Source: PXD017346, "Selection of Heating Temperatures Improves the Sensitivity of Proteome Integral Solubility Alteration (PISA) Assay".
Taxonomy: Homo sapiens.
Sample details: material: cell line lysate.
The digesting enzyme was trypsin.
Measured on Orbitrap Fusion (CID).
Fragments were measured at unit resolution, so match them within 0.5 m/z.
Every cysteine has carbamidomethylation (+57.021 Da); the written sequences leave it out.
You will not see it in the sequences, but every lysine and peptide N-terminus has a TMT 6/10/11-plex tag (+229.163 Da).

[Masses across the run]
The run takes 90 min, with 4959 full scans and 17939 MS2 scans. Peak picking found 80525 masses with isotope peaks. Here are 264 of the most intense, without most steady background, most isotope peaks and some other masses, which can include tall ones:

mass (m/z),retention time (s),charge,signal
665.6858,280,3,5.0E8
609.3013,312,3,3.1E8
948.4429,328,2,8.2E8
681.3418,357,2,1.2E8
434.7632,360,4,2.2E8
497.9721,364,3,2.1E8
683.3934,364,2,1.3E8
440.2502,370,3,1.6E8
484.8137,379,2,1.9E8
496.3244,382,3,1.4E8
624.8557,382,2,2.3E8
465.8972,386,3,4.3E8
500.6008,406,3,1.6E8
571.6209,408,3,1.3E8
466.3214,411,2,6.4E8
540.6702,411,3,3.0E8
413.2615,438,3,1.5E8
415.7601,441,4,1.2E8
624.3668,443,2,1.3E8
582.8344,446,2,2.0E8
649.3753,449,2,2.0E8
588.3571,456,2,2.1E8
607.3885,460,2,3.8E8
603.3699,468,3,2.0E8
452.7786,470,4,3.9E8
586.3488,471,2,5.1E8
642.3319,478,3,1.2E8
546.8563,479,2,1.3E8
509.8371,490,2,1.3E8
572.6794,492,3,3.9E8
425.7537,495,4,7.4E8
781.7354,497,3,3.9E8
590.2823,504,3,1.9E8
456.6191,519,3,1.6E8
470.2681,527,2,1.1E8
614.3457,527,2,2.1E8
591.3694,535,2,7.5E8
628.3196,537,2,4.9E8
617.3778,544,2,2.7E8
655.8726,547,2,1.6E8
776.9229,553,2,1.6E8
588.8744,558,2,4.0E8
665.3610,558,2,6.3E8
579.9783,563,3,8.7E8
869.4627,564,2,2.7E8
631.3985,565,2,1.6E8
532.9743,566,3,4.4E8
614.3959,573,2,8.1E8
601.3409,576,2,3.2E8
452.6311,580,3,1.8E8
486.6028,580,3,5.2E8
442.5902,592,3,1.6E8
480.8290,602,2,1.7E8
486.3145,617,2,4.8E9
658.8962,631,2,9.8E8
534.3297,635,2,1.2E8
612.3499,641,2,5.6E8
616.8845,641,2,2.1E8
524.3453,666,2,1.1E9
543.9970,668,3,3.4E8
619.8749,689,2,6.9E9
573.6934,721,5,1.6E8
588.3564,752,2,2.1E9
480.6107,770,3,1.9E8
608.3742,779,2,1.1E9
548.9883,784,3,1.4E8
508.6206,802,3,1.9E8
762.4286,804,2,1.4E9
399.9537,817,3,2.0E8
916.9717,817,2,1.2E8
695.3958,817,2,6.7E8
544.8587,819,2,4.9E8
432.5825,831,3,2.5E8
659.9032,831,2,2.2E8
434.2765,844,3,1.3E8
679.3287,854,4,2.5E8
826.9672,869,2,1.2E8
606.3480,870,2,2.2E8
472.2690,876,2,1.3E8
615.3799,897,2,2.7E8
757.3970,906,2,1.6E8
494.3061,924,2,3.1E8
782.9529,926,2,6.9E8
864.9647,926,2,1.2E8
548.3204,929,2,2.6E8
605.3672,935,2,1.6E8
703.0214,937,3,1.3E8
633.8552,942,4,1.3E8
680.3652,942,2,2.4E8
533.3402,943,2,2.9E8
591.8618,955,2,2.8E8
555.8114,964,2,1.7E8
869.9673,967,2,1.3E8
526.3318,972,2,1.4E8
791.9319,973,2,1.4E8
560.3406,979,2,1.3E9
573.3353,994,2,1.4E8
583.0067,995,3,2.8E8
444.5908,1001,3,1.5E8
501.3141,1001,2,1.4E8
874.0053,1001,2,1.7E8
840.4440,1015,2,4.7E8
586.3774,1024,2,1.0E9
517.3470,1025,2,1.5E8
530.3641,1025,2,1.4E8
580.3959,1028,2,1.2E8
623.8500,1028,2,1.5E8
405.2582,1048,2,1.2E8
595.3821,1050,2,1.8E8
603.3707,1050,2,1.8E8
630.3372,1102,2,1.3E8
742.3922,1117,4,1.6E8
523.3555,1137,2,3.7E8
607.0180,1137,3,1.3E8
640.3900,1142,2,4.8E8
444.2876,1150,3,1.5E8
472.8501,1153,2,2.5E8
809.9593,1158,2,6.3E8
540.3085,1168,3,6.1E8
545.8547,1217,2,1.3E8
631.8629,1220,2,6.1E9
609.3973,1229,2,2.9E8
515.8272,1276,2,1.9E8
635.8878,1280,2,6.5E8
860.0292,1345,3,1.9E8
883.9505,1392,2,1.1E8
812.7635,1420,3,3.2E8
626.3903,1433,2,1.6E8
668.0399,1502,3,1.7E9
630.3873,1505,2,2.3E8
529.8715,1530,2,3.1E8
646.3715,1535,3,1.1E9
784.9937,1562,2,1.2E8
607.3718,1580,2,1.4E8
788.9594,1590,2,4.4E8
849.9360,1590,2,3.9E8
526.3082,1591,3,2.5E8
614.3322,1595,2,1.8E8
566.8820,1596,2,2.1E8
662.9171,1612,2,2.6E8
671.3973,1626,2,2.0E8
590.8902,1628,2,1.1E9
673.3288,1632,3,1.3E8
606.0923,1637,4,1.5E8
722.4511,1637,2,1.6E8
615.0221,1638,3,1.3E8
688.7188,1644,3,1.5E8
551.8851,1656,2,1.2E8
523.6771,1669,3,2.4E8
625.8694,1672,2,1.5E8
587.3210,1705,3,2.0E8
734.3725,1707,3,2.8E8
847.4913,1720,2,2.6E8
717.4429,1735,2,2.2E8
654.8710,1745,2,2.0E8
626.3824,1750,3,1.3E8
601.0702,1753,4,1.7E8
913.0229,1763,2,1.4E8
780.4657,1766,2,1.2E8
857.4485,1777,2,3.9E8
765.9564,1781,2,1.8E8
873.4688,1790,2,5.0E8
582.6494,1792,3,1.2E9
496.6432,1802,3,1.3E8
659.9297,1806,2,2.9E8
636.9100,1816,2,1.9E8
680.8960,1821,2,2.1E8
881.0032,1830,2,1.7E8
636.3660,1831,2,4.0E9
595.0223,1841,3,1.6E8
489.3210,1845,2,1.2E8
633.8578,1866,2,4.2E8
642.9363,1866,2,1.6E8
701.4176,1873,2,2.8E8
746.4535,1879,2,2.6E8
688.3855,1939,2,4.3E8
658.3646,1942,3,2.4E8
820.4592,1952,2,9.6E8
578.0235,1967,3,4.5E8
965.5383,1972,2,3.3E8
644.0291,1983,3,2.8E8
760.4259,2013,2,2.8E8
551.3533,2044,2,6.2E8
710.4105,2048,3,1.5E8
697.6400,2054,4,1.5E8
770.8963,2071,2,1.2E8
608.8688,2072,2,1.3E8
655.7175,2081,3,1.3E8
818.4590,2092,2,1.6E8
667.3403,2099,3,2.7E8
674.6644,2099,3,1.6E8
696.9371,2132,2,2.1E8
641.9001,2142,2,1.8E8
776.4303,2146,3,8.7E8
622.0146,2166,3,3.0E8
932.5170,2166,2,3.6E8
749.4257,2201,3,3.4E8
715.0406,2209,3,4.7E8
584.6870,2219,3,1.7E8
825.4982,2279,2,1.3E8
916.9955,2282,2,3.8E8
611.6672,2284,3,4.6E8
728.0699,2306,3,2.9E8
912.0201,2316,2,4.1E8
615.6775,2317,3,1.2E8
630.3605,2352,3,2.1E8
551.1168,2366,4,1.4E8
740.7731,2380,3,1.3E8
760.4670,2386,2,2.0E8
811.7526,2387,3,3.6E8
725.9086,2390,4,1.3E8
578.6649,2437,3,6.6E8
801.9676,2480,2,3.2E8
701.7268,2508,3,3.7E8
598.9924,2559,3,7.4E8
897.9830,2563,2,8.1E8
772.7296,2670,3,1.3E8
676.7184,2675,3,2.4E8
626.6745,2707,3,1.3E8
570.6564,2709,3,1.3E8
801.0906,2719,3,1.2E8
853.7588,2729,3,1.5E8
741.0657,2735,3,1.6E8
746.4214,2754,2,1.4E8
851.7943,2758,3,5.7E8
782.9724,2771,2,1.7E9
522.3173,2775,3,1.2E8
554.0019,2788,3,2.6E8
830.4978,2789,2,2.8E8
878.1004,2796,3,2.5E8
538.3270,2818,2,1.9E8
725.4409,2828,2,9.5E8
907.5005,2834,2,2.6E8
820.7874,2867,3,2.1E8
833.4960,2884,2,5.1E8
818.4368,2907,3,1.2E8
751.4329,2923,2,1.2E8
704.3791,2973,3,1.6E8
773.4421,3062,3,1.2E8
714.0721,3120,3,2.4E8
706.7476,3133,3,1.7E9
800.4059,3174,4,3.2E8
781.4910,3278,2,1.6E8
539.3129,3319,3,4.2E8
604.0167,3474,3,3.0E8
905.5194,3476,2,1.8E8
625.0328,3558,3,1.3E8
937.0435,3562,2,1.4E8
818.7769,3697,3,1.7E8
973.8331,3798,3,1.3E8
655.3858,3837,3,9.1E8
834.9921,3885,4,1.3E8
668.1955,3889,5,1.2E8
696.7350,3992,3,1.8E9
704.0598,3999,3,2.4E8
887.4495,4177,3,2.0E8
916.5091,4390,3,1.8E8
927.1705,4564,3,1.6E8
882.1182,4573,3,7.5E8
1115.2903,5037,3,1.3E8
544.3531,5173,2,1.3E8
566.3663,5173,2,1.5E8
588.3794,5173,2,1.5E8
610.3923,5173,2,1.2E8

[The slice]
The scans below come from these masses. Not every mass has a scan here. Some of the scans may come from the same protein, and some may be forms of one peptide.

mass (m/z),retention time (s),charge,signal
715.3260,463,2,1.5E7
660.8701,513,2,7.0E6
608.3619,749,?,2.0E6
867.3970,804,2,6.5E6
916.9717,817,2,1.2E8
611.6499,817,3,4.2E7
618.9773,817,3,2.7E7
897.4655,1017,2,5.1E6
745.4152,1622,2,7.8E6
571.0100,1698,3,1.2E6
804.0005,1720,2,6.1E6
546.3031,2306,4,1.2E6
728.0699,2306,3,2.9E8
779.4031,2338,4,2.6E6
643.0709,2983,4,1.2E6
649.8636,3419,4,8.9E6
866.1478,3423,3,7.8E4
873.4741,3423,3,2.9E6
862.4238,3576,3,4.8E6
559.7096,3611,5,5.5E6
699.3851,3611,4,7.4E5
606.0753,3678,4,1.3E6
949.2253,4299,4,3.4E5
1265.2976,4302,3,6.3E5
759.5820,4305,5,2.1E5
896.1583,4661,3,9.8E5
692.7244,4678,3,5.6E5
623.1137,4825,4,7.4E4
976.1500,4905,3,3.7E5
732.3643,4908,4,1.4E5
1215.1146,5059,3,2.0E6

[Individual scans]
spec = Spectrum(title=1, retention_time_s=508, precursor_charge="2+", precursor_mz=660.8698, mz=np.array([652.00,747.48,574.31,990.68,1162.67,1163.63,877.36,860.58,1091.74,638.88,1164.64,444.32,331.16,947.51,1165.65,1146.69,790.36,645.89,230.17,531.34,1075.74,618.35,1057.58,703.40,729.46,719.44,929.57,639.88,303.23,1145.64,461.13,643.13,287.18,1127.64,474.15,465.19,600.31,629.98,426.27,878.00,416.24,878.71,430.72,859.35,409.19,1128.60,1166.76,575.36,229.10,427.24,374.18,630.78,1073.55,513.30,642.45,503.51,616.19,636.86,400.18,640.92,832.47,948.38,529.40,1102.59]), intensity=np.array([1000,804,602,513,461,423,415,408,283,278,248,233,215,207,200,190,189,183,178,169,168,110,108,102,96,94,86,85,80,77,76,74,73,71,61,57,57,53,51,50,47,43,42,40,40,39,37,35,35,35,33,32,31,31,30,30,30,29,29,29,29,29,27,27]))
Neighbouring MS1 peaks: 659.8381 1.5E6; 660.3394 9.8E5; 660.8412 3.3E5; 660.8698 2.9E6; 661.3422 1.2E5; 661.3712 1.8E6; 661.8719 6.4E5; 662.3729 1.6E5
Annotation:
y(3) +QAR: 374.18
y(4) +S: 461.13
y(5) +L: 574.31
y(6) +E: 703.40
y(7) +S: 790.36
y(8) +S: 877.36
y(9) +L: 990.68
b(1) +T: 331.16
b(2) +L: 444.32
b(3) +S: 531.34
b(4) +S: 618.35
b(5) +E: 747.48
b(6) +L: 860.58
b(7) +S: 947.51
b(8) +Q: 1075.74
b(9) +A: 1146.69
y(2)-NH3: 229.10
y(8)-H2O: 859.35
b(2)-H2O: 426.27
b(3)-H2O: 513.30
b(4)-H2O: 600.31
b(5)-H2O: 729.46
b(7)-H2O: 929.57
b(8)-H2O: 1057.58
a(1): 303.23
a(2): 416.24
a(3): 503.51
a(5): 719.44
a(6): 832.47
precursor-H2O^2: 652.00
y(5) M+1: 575.36
b(7) M+1: 948.38
Leading candidate: TLSSELSQAR, probability 99%
From: Ezrin (EZR, P15311)

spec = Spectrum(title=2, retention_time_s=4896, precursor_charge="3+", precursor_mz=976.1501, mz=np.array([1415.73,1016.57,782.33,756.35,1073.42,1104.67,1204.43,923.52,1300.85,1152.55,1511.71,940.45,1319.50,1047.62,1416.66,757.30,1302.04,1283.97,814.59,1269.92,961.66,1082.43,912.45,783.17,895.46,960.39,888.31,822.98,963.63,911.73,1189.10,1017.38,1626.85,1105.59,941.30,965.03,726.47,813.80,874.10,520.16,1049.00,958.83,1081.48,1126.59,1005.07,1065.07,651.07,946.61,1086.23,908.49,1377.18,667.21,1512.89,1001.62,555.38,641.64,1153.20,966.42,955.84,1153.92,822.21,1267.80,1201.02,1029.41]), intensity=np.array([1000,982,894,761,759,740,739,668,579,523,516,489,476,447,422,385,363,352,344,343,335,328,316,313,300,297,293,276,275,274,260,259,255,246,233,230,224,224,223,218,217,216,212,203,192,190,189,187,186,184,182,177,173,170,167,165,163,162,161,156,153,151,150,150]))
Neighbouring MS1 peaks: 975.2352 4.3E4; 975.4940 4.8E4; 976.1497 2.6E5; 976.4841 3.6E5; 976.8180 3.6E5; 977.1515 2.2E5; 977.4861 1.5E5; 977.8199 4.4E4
Annotation:
y(4): 520.16
y(5) +F: 667.21
y(6) +D: 782.33
y(7) +I: 895.46
y(8) +A: 966.42
y(9) +D: 1081.48
y(10) +A: 1152.55
y(13) +PMM: 1511.71
y(13)^2: 756.35
y(17)^2: 940.45
b(3) +IVL: 555.38
b(5) +GN: 726.47
b(8) +FSS: 1047.62
b(9) +G: 1104.67
b(11) +PV: 1300.85
b(11)^2: 651.07
b(12) +D: 1415.73
b(15)^2 +PMM: 888.31
b(16)^2 +A: 923.52
b(18)^2 +DA: 1016.57
b(19)^2 +I: 1073.42
b(21)^2 +DF: 1204.43
b(22)^2 +M: 1269.92
b(23)^2 +V: 1319.50
y(14)^2 or b(14)-H2O^2: 813.80
y(14) or b(14)-NH3: 1626.85
y(6) M+1: 783.17
b(9) M+1: 1105.59
b(11) M+1: 1302.04
b(12) M+1: 1416.66
Leading candidate: IVLGNFSSGPVDPMMADAIDFMVDR, probability 99%
From: Maspardin (SPG21, Q9NZD8)

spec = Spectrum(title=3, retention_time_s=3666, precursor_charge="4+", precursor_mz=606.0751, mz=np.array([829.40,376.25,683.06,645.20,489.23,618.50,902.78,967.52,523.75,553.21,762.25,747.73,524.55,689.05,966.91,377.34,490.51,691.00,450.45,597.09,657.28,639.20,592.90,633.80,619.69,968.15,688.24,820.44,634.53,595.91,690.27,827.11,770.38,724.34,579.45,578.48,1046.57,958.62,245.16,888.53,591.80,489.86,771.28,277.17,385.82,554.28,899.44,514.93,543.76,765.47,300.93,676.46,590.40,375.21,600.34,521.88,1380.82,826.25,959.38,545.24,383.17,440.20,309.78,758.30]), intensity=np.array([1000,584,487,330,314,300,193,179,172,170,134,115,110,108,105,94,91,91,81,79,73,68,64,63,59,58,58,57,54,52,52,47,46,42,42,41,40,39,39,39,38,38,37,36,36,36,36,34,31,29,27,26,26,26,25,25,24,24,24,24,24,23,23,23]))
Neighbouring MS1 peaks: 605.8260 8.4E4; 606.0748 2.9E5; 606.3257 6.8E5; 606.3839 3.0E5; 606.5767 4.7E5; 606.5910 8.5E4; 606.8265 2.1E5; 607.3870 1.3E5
Annotation:
y(1) +K: 376.25
y(2) +I: 489.23
y(2)^2: 245.16
y(3) +E: 618.50
y(3)^2: 309.78
y(4) +F: 765.47
y(4)^2: 383.17
y(6)^2 +NY: 521.88
y(7)^2 +I: 578.48
y(9)^2 +YG: 688.24
y(10)^2 +M(+15.99): 762.25
b(4): 657.28
b(5) +L: 770.38
b(6) +E: 899.44
b(6)^2: 450.45
b(7) +M(+15.99): 1046.57
b(7)^2: 523.75
b(9)^2 +YG: 633.80
b(11)^2 +IN: 747.73
b(12)^2 +Y: 829.40
b(13)^2 +F: 902.78
b(14)^2 +E: 966.91
y(3)-H2O: 600.34
y(1) M+1: 377.34
y(3) M+1: 619.69
Leading candidate: IAQDLEM(+15.99)YGINYFEIK, probability 99%
From: Ezrin (EZR, P15311)

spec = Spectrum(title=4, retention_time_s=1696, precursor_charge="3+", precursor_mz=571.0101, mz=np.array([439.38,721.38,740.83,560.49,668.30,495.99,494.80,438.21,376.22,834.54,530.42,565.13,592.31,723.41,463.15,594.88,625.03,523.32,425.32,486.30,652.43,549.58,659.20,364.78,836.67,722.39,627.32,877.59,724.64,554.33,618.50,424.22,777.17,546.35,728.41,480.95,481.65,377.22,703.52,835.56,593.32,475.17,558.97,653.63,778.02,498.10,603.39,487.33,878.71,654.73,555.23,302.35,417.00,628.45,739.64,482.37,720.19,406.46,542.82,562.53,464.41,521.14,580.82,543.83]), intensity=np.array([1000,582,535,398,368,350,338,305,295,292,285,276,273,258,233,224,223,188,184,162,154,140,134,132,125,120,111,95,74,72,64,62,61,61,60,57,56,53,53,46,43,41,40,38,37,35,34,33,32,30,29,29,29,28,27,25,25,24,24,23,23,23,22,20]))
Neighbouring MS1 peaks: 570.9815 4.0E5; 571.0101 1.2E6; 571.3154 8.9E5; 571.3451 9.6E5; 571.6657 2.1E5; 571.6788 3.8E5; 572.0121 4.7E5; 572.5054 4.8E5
Annotation:
y(1) +K: 376.22
y(2) +S: 463.15
y(3) +E: 592.31
y(4) +E: 721.38
y(5) +I: 834.54
y(7)^2 +LH: 542.82
b(4): 627.32
b(6) +LH: 877.59
b(6)^2: 439.38
b(7)^2 +I: 495.99
b(8)^2 +E: 560.49
b(9)^2 +E: 625.03
b(10)^2 +S: 668.30
y(6)^2 or a(3): 486.30
precursor-H2O^3: 565.13
y(1) M+1: 377.22
y(3) M+1: 593.32
b(4) M+1: 628.45
y(4) M+1: 722.39
y(5) M+1: 835.56
b(6) M+1: 878.71
Leading candidate: LNGILHIEESK, probability 99%
From: Fanconi anemia group J protein (BRIP1, Q9BX63)

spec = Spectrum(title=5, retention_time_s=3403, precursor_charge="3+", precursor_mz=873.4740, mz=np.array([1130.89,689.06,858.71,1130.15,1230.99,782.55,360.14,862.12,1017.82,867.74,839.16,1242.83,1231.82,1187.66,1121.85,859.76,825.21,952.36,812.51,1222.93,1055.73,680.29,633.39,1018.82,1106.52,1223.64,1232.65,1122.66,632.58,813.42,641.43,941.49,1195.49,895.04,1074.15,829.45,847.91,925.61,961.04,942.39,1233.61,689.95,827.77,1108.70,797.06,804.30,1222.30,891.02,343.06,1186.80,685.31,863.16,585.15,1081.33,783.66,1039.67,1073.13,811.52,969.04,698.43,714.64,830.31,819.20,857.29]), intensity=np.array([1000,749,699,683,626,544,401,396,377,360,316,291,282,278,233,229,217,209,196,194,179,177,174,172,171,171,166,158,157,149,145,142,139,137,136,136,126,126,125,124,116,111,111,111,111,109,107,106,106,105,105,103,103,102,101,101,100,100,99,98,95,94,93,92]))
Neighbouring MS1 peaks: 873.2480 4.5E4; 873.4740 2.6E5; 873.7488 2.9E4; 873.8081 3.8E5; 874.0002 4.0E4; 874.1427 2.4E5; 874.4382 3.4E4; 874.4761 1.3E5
Annotation: no assignments
Leading candidate: no reliable match

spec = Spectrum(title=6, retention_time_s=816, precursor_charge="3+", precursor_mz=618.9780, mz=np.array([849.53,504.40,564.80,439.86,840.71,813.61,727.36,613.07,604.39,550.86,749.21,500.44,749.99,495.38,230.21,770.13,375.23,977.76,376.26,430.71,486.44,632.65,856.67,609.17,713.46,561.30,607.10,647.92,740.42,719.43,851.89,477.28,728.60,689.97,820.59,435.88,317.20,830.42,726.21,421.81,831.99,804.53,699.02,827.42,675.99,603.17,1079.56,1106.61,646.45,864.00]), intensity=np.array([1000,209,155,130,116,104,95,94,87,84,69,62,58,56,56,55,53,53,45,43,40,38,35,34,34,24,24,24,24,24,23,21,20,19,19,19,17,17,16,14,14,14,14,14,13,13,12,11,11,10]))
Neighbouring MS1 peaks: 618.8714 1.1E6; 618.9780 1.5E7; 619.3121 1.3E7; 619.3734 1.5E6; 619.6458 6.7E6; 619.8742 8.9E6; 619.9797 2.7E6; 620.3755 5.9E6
Annotation: no assignments
Leading candidate: unassigned

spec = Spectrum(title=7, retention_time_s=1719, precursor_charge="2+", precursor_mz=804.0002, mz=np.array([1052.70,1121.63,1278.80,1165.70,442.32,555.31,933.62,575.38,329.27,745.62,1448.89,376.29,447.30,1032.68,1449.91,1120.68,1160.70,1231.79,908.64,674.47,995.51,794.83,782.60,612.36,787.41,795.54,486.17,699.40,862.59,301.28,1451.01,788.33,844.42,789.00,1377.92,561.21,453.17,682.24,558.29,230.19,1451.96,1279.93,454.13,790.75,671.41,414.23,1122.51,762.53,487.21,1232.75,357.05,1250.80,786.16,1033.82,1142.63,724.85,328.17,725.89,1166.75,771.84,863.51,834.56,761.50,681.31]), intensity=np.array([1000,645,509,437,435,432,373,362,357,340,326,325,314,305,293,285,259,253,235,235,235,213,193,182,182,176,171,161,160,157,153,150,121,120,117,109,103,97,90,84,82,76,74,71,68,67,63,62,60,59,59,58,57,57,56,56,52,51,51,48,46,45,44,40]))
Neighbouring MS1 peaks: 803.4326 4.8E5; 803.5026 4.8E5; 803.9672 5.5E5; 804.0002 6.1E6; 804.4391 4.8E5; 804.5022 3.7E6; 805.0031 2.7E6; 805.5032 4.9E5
Annotation:
y(1) +K: 376.29
y(2) +A: 447.30
y(3) +Q: 575.38
y(4) +V: 674.47
y(5) +A: 745.62
y(6) +Y: 908.64
y(7) +S: 995.51
y(8) +G: 1052.70
y(9) +L: 1165.70
y(10) +L: 1278.80
b(1) +V: 329.27
b(2) +L: 442.32
b(3) +L: 555.31
b(4) +G: 612.36
b(5) +S: 699.40
b(6) +Y: 862.59
b(7) +A: 933.62
b(8) +V: 1032.68
b(9) +Q: 1160.70
b(10) +A: 1231.79
y(3)-NH3: 558.29
b(9)-H2O: 1142.63
a(1): 301.28
a(2): 414.23
a(5): 671.41
a(6): 834.56
precursor-H2O^2: 794.83
b(6) M+1: 863.51
b(8) M+1: 1033.82
y(9) M+1: 1166.75
b(10) M+1: 1232.75
y(10) M+1: 1279.93
Leading candidate: VLLGSYAVQAK, probability 99%
From: Ezrin (EZR, P15311)

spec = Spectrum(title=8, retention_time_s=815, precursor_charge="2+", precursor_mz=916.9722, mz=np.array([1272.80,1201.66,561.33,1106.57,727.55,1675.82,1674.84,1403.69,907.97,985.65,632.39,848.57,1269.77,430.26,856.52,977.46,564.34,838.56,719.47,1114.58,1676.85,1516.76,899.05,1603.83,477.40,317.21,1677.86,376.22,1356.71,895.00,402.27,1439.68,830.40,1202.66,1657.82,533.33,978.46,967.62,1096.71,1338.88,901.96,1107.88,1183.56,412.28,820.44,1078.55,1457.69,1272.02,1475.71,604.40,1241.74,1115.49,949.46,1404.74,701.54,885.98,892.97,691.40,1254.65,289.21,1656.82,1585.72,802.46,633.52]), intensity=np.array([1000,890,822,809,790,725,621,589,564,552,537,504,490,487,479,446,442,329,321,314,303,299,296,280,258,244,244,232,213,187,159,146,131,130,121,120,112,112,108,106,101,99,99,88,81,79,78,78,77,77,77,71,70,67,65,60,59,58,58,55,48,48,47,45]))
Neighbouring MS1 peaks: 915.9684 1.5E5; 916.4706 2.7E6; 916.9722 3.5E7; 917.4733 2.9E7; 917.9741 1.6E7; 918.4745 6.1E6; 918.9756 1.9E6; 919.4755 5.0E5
Annotation:
y(1) +K: 376.22
y(2) +T: 477.40
y(3) +S: 564.34
y(4) +Y: 727.55
y(5) +E: 856.52
y(6) +E: 985.65
y(7) +E: 1114.58
y(8) +S: 1201.66
y(9) +A: 1272.80
y(10) +M: 1403.69
y(11) +L: 1516.76
b(1) +S: 317.21
b(2) +L: 430.26
b(3) +M: 561.33
b(4) +A: 632.39
b(5) +S: 719.47
b(6) +E: 848.57
b(7) +E: 977.46
b(8) +E: 1106.57
b(9) +Y: 1269.77
b(10) +S: 1356.71
b(11) +T: 1457.69
y(6)-H2O: 967.62
y(8)-H2O: 1183.56
y(9)-H2O: 1254.65
b(2)-H2O: 412.28
b(5)-H2O: 701.54
b(6)-H2O: 830.40
b(11)-H2O: 1439.68
a(1): 289.21
a(2): 402.27
a(3): 533.33
a(4): 604.40
a(5): 691.40
a(6): 820.44
a(7): 949.46
a(8): 1078.55
a(9): 1241.74
precursor-H2O^2: 907.97
b(4) M+1: 633.52
b(7) M+1: 978.46
y(7) M+1: 1115.49
y(8) M+1: 1202.66
y(10) M+1: 1404.74
Leading candidate: SLMASEEEYSTK, probability 99%
From: Isoform 2 of Tropomyosin beta chain (TPM2, P07951-2) (or a close relative)

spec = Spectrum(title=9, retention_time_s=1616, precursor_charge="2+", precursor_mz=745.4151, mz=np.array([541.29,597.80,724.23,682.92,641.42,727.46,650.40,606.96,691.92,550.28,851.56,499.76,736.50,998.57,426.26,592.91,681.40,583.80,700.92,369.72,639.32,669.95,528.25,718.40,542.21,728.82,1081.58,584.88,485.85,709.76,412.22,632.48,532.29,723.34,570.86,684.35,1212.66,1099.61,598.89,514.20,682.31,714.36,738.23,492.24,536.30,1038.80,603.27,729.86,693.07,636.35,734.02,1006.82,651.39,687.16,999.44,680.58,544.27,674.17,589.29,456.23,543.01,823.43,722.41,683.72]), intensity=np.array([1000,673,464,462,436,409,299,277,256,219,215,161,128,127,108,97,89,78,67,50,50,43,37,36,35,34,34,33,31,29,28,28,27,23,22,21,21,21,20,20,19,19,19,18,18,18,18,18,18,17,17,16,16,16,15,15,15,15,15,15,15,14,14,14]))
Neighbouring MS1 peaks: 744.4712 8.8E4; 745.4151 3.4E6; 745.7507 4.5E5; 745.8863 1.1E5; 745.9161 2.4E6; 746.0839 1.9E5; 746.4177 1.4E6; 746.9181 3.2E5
Annotation:
y(6): 639.32
b(4): 681.40
b(6) +GI: 851.56
b(7) +F: 998.57
b(7)^2: 499.76
b(8) +T: 1099.61
b(8)^2: 550.28
b(9) +I: 1212.66
b(9)^2: 606.96
b(10)^2 +S: 650.40
b(2)-NH3: 426.26
b(8)-H2O: 1081.58
b(11)-H2O^2: 691.92
precursor-H2O^2: 736.50
b(4) M+1: 682.31
b(7) M+1: 999.44
Leading candidate: VNTHGIFTISTA, probability 99%
From: Heat shock protein 105 kDa (HSPH1, Q92598)

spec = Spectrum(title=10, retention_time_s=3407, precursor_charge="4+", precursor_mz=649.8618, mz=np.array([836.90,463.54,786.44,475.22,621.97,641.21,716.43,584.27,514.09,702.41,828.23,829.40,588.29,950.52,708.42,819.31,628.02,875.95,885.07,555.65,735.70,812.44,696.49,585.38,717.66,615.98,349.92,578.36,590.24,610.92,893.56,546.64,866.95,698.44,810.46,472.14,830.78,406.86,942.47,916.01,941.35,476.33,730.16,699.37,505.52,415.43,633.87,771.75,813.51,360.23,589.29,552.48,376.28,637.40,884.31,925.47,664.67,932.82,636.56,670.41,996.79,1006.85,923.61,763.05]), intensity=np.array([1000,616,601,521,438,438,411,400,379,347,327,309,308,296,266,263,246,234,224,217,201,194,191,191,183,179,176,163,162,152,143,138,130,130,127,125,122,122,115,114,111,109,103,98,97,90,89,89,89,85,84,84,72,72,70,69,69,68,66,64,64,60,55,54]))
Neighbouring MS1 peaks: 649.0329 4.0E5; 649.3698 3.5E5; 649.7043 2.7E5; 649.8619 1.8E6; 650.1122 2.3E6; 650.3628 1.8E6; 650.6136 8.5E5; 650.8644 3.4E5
Annotation:
y(3) +NAR: 360.23
y(4) +D: 475.22
y(5) +I: 588.29
y(6) +Q: 716.43
y(7) +L: 829.40
y(7)^2: 415.43
y(8) +L: 942.47
y(13)^2: 735.70
y(15)^2 +TT: 836.90
y(18)^2 +LNL: 1006.85
b(4): 698.44
b(5) +N: 812.44
b(13)^2: 828.23
y(4) M+1: 476.33
y(5) M+1: 589.29
b(5) M+1: 813.51
Leading candidate: NQILNLTTDNANILLQIDNAR, probability 99%
From: Keratin, type I cytoskeletal 10 (KRT10, P13645) (or a close relative), a common contaminant

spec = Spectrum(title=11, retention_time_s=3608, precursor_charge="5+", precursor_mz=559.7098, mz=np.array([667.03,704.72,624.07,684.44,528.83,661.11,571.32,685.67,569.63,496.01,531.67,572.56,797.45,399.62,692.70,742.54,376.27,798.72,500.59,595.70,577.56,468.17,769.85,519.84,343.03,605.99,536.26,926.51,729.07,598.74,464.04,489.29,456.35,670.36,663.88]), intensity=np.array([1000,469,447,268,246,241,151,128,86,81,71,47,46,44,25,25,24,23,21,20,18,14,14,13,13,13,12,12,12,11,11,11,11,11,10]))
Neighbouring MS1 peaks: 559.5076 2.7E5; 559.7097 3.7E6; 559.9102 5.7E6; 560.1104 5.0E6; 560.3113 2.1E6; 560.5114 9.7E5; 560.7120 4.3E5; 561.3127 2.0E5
Annotation:
y(1) +K: 376.27
y(11)^3: 531.67
y(12)^3 +I: 569.63
y(13)^3 +Y: 624.07
y(14)^3 +E: 667.03
y(15)^3 +L: 704.72
b(3) +ILD: 571.32
b(4) +I: 684.44
b(5) +L: 797.45
Leading candidate: ILDILEYIHEHEYVHGDIK, probability 99%
From: Serine/threonine-protein kinase VRK1 (VRK1, Q99986)

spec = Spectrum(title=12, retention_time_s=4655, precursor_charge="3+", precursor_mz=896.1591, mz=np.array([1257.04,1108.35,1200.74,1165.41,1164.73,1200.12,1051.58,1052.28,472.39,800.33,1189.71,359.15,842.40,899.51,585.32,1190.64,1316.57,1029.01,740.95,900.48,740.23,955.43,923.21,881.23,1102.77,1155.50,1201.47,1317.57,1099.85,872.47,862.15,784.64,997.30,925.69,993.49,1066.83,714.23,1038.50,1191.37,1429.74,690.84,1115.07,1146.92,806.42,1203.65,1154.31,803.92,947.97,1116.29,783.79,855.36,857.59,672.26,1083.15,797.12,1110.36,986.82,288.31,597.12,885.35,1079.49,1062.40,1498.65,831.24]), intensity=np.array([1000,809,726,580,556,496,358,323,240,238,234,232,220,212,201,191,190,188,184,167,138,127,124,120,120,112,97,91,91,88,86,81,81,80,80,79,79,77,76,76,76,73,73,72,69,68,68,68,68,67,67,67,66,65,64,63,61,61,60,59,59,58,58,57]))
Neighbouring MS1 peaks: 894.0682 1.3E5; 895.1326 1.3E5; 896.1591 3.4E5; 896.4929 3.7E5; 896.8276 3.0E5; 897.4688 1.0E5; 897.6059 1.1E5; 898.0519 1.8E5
Annotation:
y(2) +LR: 288.31
y(3) +A: 359.15
y(6) +ELL: 714.23
y(7) +Q: 842.40
y(8) +L: 955.43
y(9) +F: 1102.77
y(10) +S: 1189.71
y(21)^2: 1165.41
b(4): 672.26
b(5) +Q: 800.33
b(6) +V: 899.51
b(15)^2: 923.21
b(19)^2: 1164.73
b(20)^2 +A: 1200.12
b(21)^2 +L: 1257.04
b(11)-H2O^2: 690.84
b(12)-H2O^2: 740.23
b(14)-H2O^2: 857.59
b(19)-H2O^2: 1155.50
y(4) or b(2): 472.39
y(5) or b(3): 585.32
y(19)^2 or b(17)^2: 1051.58
y(20)^2 or b(18)^2: 1108.35
y(10) M+1: 1190.64
Leading candidate: QNLSQVPEADSVSFLQELLALR, probability 99%
From: E3 ubiquitin-protein ligase TRIM47 (TRIM47, Q96LD4)

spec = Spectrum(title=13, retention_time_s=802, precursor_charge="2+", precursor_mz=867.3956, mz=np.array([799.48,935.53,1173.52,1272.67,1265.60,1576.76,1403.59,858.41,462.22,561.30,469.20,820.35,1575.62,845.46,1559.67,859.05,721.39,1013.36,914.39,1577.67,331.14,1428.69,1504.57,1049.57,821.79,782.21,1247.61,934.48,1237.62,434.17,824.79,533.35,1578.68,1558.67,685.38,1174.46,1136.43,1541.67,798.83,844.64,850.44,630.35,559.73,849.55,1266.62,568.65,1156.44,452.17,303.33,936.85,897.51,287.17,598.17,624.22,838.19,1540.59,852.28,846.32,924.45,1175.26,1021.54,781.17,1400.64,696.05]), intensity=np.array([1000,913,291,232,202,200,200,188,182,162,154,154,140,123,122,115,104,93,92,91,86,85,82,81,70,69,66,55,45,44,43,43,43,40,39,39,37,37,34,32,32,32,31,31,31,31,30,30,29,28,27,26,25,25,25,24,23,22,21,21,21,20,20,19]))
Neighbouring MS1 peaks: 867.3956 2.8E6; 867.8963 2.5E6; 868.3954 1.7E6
Annotation:
y(3) +YMR: 469.20
y(4) +E: 598.17
y(5) +S: 685.38
y(6) +N: 799.48
y(7) +D: 914.39
y(8) +V: 1013.36
y(9) +C: 1173.52
y(10) +V: 1272.67
y(11) +M: 1403.59
b(1) +T: 331.14
b(2) +M: 462.22
b(3) +V: 561.30
b(4) +C: 721.39
b(5) +V: 820.35
b(6) +D: 935.53
b(7) +N: 1049.57
b(8) +S: 1136.43
b(9) +E: 1265.60
b(10) +Y: 1428.69
b(11) +M: 1559.67
y(3)-NH3: 452.17
y(9)-NH3: 1156.44
b(9)-H2O: 1247.61
b(11)-H2O: 1541.67
a(1): 303.33
a(2): 434.17
a(3): 533.35
a(7): 1021.54
a(9): 1237.62
a(10): 1400.64
precursor-H2O^2: 858.41
y(9) M+1: 1174.46
b(9) M+1: 1266.62
Leading candidate: TMVCVDNSEYMR, probability 99%
From: 26S proteasome non-ATPase regulatory subunit 4 (PSMD4, P55036)

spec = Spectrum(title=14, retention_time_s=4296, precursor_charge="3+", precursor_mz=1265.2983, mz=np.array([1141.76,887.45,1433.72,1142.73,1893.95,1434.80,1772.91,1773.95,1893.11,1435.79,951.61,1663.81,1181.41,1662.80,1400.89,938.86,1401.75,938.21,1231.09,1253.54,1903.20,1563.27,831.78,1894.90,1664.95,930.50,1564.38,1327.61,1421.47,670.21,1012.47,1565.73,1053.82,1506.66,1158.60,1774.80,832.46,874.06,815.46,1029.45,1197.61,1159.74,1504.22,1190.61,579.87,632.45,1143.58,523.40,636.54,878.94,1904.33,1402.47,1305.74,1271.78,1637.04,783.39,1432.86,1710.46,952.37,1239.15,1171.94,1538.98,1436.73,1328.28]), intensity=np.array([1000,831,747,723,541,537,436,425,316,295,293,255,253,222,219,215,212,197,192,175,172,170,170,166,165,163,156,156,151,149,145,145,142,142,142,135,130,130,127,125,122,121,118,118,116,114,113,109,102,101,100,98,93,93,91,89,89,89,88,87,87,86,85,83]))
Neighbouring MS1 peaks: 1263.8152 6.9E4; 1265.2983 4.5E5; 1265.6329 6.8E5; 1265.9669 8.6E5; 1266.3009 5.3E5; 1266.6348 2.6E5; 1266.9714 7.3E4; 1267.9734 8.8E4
Annotation:
y(2) +FK: 523.40
y(3) +F: 670.21
y(4) +I: 783.39
y(7) +PNF: 1141.76
y(9) +YE: 1433.72
y(12) +PEI: 1772.91
y(12)^2: 887.45
y(13)^2 +E: 951.61
y(17)^2: 1197.61
b(7): 815.46
b(9) +DV: 1029.45
b(10) +E: 1158.60
b(11) +I: 1271.78
b(14) +EYV: 1662.80
b(14)^2: 831.78
b(16) +TE: 1893.11
b(20)^2: 1181.41
b(22)^2 +YE: 1327.61
b(25)^2 +PNF: 1506.66
b(16)-H2O^2: 938.21
y(5) or b(8): 930.50
y(21)^2 or b(24)^2: 1432.86
y(7) M+1: 1142.73
b(10) M+1: 1159.74
y(9) M+1: 1434.80
b(14) M+1: 1663.81
y(12) M+1: 1773.95
Leading candidate: GSDSPAADVEIEYVTEEPEIYEPNFIFFK, probability 99%
From: Splicing factor 3B subunit 2 (SF3B2, Q13435)

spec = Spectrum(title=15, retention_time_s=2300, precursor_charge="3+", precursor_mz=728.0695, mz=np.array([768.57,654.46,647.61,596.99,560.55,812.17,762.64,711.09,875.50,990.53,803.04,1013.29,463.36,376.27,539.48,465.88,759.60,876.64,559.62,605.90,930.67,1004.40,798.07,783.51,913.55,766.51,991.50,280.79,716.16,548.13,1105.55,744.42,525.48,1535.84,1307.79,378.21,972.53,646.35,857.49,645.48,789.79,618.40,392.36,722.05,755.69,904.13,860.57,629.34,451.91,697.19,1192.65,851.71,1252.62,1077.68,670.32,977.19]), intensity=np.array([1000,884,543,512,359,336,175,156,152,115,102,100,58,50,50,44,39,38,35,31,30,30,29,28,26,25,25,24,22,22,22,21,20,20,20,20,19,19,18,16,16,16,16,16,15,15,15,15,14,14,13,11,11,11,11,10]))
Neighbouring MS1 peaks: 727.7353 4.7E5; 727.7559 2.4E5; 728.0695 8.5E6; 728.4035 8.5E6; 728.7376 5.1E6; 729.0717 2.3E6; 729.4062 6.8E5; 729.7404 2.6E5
Annotation:
y(1) +K: 376.27
y(2) +S: 463.36
y(3) +P: 560.55
y(3)^2: 280.79
y(4) +S: 647.61
y(5) +D: 762.64
y(6) +L: 875.50
y(7) +D: 990.53
y(8) +D: 1105.55
b(6): 783.51
b(7) +F: 930.67
b(7)^2: 465.88
b(8) +F: 1077.68
b(9)^2 +D: 596.99
b(10) +D: 1307.79
b(10)^2: 654.46
b(11)^2 +L: 711.09
b(12) +D: 1535.84
b(12)^2: 768.57
b(13)^2 +S: 812.17
y(5)-H2O: 744.42
b(6)-NH3: 766.51
b(7)-NH3: 913.55
b(12)-H2O^2: 759.60
b(13)-H2O^2: 803.04
y(6) M+1: 876.64
y(7) M+1: 991.50
Leading candidate: RGIGGIFFDDLDSPSK, probability 99%
From: Oxygen-dependent coproporphyrinogen-III oxidase, mitochondrial (CPOX, P36551)

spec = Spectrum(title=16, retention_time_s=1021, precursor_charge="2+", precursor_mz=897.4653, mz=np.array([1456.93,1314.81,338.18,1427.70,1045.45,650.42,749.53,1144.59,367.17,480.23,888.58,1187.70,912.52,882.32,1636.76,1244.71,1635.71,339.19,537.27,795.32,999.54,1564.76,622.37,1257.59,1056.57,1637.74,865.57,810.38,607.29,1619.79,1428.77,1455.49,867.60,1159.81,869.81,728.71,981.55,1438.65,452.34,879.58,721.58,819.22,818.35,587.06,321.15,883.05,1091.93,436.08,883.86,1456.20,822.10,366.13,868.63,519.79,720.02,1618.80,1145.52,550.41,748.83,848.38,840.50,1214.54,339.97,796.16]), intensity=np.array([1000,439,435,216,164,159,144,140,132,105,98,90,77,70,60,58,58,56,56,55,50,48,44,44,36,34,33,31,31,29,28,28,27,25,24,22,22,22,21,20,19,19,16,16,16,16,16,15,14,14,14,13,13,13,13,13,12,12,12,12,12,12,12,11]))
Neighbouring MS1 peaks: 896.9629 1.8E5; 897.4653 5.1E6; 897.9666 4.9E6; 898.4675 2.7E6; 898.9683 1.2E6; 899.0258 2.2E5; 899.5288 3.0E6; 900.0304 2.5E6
Annotation:
y(2) +YR: 338.18
y(5) +GPD: 607.29
y(7) +GM: 795.32
y(8) +S: 882.32
y(9) +Y: 1045.45
y(10) +V: 1144.59
y(11) +L: 1257.59
y(12) +G: 1314.81
y(13) +I: 1427.70
b(1) +H: 367.17
b(2) +I: 480.23
b(3) +G: 537.27
b(4) +L: 650.42
b(5) +V: 749.53
b(6) +Y: 912.52
b(7) +S: 999.54
b(8) +G: 1056.57
b(9) +M: 1187.70
b(10) +G: 1244.71
b(12) +PD: 1456.93
b(13) +Y: 1619.79
b(13)^2: 810.38
b(7)-H2O: 981.55
b(12)-H2O: 1438.65
a(2): 452.34
a(4): 622.37
precursor-H2O^2: 888.58
y(7) M+1: 796.16
y(10) M+1: 1145.52
Leading candidate: HIGLVYSGMGPDYR, probability 99%
From: Proteasome subunit alpha type-2 (PSMA2, P25787)

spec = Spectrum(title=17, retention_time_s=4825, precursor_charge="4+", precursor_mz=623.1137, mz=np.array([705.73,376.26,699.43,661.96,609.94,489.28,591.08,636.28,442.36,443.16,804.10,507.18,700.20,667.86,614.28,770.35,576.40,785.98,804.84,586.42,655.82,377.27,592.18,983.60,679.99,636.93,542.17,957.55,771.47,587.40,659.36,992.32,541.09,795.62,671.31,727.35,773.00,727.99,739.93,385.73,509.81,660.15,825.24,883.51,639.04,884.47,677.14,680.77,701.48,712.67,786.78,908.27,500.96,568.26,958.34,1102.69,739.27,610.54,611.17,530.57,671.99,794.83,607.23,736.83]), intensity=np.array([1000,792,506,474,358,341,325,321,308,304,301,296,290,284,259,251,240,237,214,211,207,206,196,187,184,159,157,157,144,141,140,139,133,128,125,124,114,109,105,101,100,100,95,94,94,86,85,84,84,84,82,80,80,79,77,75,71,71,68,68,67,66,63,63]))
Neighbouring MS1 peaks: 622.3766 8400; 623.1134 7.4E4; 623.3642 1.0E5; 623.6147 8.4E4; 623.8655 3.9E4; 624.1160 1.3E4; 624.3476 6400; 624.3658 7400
Annotation:
y(1) +K: 376.26
y(2) +L: 489.28
y(3) +S: 576.40
y(7)^2: 509.81
y(9)^2 +SL: 609.94
y(11)^2 +CV: 739.27
y(12)^2 +E: 804.10
b(3) +LQA: 542.17
b(4) +E: 671.31
b(5) +V: 770.35
b(6) +L: 883.51
b(6)^2: 442.36
b(9)^2 +ECV: 636.28
b(10)^2 +S: 679.99
b(11)^2 +L: 736.83
b(12)^2 +V: 785.98
b(15)^2 +ELT: 957.55
y(12)-H2O^2: 794.83
y(10)^2 or y(4)-H2O: 659.36
y(1) M+1: 377.27
b(5) M+1: 771.47
Leading candidate: LQAEVLECVSLVELTSLK, probability 99%
From: Adenine phosphoribosyltransferase (APRT, P07741)

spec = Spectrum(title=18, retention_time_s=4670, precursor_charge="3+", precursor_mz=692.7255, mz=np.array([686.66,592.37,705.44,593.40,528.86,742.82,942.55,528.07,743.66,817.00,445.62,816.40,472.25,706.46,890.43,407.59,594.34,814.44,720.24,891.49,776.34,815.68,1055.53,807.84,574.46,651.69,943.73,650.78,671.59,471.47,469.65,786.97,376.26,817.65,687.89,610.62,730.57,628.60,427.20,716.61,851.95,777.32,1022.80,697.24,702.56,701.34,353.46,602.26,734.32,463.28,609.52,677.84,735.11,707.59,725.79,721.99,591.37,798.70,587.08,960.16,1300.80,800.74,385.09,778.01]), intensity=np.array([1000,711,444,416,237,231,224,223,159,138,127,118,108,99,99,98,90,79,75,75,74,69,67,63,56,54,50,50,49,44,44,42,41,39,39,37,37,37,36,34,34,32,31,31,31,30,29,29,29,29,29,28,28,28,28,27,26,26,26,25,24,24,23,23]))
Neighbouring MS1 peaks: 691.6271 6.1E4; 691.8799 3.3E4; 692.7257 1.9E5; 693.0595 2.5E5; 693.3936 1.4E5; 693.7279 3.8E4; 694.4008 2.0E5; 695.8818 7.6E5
Annotation: no assignments
Leading candidate: unassigned

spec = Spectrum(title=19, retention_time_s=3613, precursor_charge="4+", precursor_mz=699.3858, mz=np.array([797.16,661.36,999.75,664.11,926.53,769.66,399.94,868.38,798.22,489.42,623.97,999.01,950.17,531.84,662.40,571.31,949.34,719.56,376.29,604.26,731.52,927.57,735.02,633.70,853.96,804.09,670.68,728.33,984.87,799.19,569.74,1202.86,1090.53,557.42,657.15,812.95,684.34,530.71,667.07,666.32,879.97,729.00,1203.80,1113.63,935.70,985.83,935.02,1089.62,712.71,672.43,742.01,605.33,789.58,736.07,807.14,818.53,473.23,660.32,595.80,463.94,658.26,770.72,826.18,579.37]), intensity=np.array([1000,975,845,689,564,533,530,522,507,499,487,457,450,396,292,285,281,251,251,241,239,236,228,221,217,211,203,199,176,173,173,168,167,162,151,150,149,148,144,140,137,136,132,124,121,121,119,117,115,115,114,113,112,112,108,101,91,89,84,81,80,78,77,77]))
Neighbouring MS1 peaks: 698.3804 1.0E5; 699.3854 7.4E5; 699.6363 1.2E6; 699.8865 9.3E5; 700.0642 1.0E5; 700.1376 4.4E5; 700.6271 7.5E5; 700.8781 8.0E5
Same neutral mass as scan 11, at another charge and at about the same time. Recurring here: that scan's b(3), b(4), y(1), y(11)^3 and y(13)^3.
Annotation:
y(1) +K: 376.29
y(2) +I: 489.42
y(3) +D: 604.26
y(4) +G: 661.36
y(5)^2 +H: 399.94
y(9)^2: 664.11
y(10)^2 +E: 728.33
y(11)^2 +H: 797.16
y(11)^3: 531.84
y(13)^2 +YI: 935.02
y(13)^3: 623.97
y(14)^2 +E: 999.75
b(3) +ILD: 571.31
b(4) +I: 684.34
b(6) +LE: 926.53
b(7) +Y: 1089.62
b(8) +I: 1202.86
b(9)^2 +H: 670.68
b(10)^2 +E: 735.02
b(12)^2 +HE: 868.38
b(12)^3: 579.37
b(13)^2 +Y: 949.34
b(14)^2 +V: 999.01
b(17)^3 +HGD: 769.66
b(4)-H2O or b(14)^3: 666.32
y(3) M+1: 605.33
y(4) M+1: 662.40
b(6) M+1: 927.57
b(8) M+1: 1203.80
Leading candidate: ILDILEYIHEHEYVHGDIK, probability 99%
From: Serine/threonine-protein kinase VRK1 (VRK1, Q99986)

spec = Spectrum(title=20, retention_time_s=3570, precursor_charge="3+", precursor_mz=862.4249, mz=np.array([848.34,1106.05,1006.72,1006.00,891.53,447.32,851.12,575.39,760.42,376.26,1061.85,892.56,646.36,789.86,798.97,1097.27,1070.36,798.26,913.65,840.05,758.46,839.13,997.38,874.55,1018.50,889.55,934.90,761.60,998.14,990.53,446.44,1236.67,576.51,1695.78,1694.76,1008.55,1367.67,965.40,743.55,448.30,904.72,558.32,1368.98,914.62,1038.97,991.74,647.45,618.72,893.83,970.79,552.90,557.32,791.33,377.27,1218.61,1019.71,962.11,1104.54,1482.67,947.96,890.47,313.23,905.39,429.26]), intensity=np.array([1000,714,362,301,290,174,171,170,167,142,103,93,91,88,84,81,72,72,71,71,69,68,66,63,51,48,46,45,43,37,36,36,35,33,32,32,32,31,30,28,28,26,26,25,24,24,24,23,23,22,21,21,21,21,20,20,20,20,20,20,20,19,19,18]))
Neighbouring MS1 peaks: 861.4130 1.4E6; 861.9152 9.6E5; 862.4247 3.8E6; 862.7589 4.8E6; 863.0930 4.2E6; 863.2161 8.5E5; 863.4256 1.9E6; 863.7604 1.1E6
Annotation:
y(1) +K: 376.26
y(2) +A: 447.32
y(3) +Q: 575.39
y(4) +A: 646.36
y(5) +N: 760.42
y(6) +M: 891.53
y(6)^2: 446.44
y(7) +V: 990.53
y(8) +N: 1104.54
y(8)^2: 552.90
y(9) +N: 1218.61
b(5): 758.46
b(6) +M(+15.99): 905.39
b(9) +EWM(+15.99): 1367.67
b(12) +NNV: 1694.76
b(12)^2: 848.34
b(13)^2 +M: 913.65
b(15)^2 +NA: 1006.00
y(2)-H2O: 429.26
y(3)-H2O: 557.32
y(3)-NH3: 558.32
y(6)-NH3: 874.55
y(1) M+1: 377.27
y(2) M+1: 448.30
y(3) M+1: 576.51
y(4) M+1: 647.45
y(5) M+1: 761.60
y(6) M+1: 892.56
b(12) M+1: 1695.78
Leading candidate: SVNEVM(+15.99)EWM(+15.99)NNVMNAQAK, probability 85%; SVNEVM(+15.99)EW(+15.99)MNNVMNAQAK, probability 10%
The peaks do not settle the modification site.
From: Heat shock protein 105 kDa (HSPH1, Q92598)

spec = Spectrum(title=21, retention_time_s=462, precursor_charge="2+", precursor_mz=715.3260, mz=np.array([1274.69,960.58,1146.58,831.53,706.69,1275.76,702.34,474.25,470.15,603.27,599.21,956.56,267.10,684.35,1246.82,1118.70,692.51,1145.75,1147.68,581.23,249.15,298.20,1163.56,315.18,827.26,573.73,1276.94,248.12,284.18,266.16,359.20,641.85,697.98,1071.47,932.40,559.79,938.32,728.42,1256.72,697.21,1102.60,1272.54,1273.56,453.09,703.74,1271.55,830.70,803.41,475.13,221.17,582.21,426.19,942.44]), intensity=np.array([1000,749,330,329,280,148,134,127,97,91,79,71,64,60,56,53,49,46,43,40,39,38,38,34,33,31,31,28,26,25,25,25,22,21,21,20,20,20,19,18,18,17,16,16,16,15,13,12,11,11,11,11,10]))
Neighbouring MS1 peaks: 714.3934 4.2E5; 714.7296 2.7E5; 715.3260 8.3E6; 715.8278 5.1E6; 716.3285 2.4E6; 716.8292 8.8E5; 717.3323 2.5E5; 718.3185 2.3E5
Annotation:
y(2) +QH: 284.18
y(3) +W: 470.15
y(4) +E: 599.21
y(6) +VE: 827.26
y(7) +E: 956.56
y(8) +D: 1071.47
b(1) +E: 359.20
b(2) +D: 474.25
b(3) +E: 603.27
b(4) +V: 702.34
b(5) +E: 831.53
b(6) +E: 960.58
b(7) +W: 1146.58
b(8) +Q: 1274.69
y(2)-H2O: 266.16
y(2)-NH3: 267.10
y(4)-H2O: 581.23
y(7)-H2O: 938.32
b(4)-H2O: 684.35
a(6): 932.40
b(2) M+1: 475.13
b(7) M+1: 1147.68
b(8) M+1: 1275.76
Leading candidate: EDEVEEWQH, probability 99%
From: Ezrin (EZR, P15311)

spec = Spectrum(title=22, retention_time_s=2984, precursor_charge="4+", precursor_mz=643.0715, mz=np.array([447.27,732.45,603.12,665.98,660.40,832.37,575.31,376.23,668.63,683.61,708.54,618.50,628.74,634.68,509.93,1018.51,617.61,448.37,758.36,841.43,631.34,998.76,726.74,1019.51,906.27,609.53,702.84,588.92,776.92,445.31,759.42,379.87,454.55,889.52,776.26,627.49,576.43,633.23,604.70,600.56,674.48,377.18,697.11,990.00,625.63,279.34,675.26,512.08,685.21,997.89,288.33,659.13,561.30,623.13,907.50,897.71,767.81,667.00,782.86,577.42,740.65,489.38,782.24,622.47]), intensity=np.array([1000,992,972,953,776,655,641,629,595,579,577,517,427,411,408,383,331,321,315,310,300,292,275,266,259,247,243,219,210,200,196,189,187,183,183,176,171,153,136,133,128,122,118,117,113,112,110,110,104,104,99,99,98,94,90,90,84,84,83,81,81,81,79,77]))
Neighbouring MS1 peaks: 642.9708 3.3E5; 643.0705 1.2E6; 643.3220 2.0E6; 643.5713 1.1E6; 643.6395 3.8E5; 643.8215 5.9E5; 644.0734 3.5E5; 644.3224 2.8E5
Relative to scan 20, this peptide measures about 16.00 Da lighter. Shared peaks include that scan's b(5), y(1), y(2) and y(3). Moved by the same mass, divided by the ion's charge: scan 20's b(15)^2 to 997.89.
Annotation:
y(1) +K: 376.23
y(2) +A: 447.27
y(3) +Q: 575.31
y(3)^2: 288.33
y(9)^2: 617.61
y(10)^2 +M: 683.61
y(11)^2 +W: 776.26
b(5): 758.36
b(7) +ME: 1018.51
b(9)^2 +WM: 668.63
b(11)^2 +NN: 782.86
b(12)^2 +V: 832.37
b(15)^2 +M(+15.99)NA: 997.89
a(4): 631.34
b(6) or y(6)-H2O: 889.52
y(1) M+1: 377.18
y(2) M+1: 448.37
y(3) M+1: 576.43
b(5) M+1: 759.42
b(7) M+1: 1019.51
Leading candidate: SVNEVMEWMNNVM(+15.99)NAQAK, probability 98%
From: Heat shock protein 105 kDa (HSPH1, Q92598)

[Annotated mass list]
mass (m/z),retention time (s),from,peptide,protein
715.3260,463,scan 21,EDEVEEWQH,EZR
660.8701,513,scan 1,TLSSELSQAR,EZR
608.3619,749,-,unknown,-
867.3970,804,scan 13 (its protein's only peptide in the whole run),TMVCVDNSEYMR,PSMD4 (rests on one peptide)
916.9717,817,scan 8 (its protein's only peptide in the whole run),SLMASEEEYSTK,TPM2 (or a close relative) (rests on one peptide)
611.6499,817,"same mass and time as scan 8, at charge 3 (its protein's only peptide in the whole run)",SLMASEEEYSTK,TPM2 (or a close relative) (rests on one peptide)
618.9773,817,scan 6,unknown,-
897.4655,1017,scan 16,HIGLVYSGMGPDYR,PSMA2
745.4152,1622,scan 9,VNTHGIFTISTA,HSPH1
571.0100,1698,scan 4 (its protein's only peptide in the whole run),LNGILHIEESK,BRIP1 (rests on one peptide)
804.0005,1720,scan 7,VLLGSYAVQAK,EZR
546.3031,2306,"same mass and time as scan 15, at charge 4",RGIGGIFFDDLDSPSK,CPOX
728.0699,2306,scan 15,RGIGGIFFDDLDSPSK,CPOX
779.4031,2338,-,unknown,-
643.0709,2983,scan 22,SVNEVMEWMNNVM(+15.99)NAQAK,HSPH1
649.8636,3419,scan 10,NQILNLTTDNANILLQIDNAR,"KRT10 (or a close relative), a contaminant"
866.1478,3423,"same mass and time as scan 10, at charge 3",NQILNLTTDNANILLQIDNAR,"KRT10 (or a close relative), a contaminant"
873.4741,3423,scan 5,unknown,-
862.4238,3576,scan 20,SVNEVM(+15.99)EWM(+15.99)NNVMNAQAK (site uncertain),HSPH1
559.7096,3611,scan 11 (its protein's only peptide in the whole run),ILDILEYIHEHEYVHGDIK,VRK1 (rests on one peptide)
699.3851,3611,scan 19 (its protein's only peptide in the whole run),ILDILEYIHEHEYVHGDIK,VRK1 (rests on one peptide)
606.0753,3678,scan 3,IAQDLEM(+15.99)YGINYFEIK,EZR
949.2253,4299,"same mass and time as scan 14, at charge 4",GSDSPAADVEIEYVTEEPEIYEPNFIFFK,SF3B2
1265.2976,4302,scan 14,GSDSPAADVEIEYVTEEPEIYEPNFIFFK,SF3B2
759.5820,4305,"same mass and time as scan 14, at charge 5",GSDSPAADVEIEYVTEEPEIYEPNFIFFK,SF3B2
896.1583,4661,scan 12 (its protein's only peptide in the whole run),QNLSQVPEADSVSFLQELLALR,TRIM47 (rests on one peptide)
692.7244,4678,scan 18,unknown,-
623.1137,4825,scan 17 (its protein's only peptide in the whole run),LQAEVLECVSLVELTSLK,APRT (rests on one peptide)
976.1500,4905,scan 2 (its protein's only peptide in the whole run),IVLGNFSSGPVDPMMADAIDFMVDR,SPG21 (rests on one peptide)
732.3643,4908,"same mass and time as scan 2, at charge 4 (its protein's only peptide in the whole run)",IVLGNFSSGPVDPMMADAIDFMVDR,SPG21 (rests on one peptide)
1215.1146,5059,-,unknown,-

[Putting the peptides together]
- Scans 1, 3, 7 and 21: 4 peptides of Ezrin (EZR, P15311). These scans cover residues 123-133, 194-209, 439-447 and 533-542 of its 586 residues.
- Scans 9, 20 and 22: 2 peptides of Heat shock protein 105 kDa (HSPH1, Q92598). These scans cover residues 484-495 and 754-771 of its 858 residues.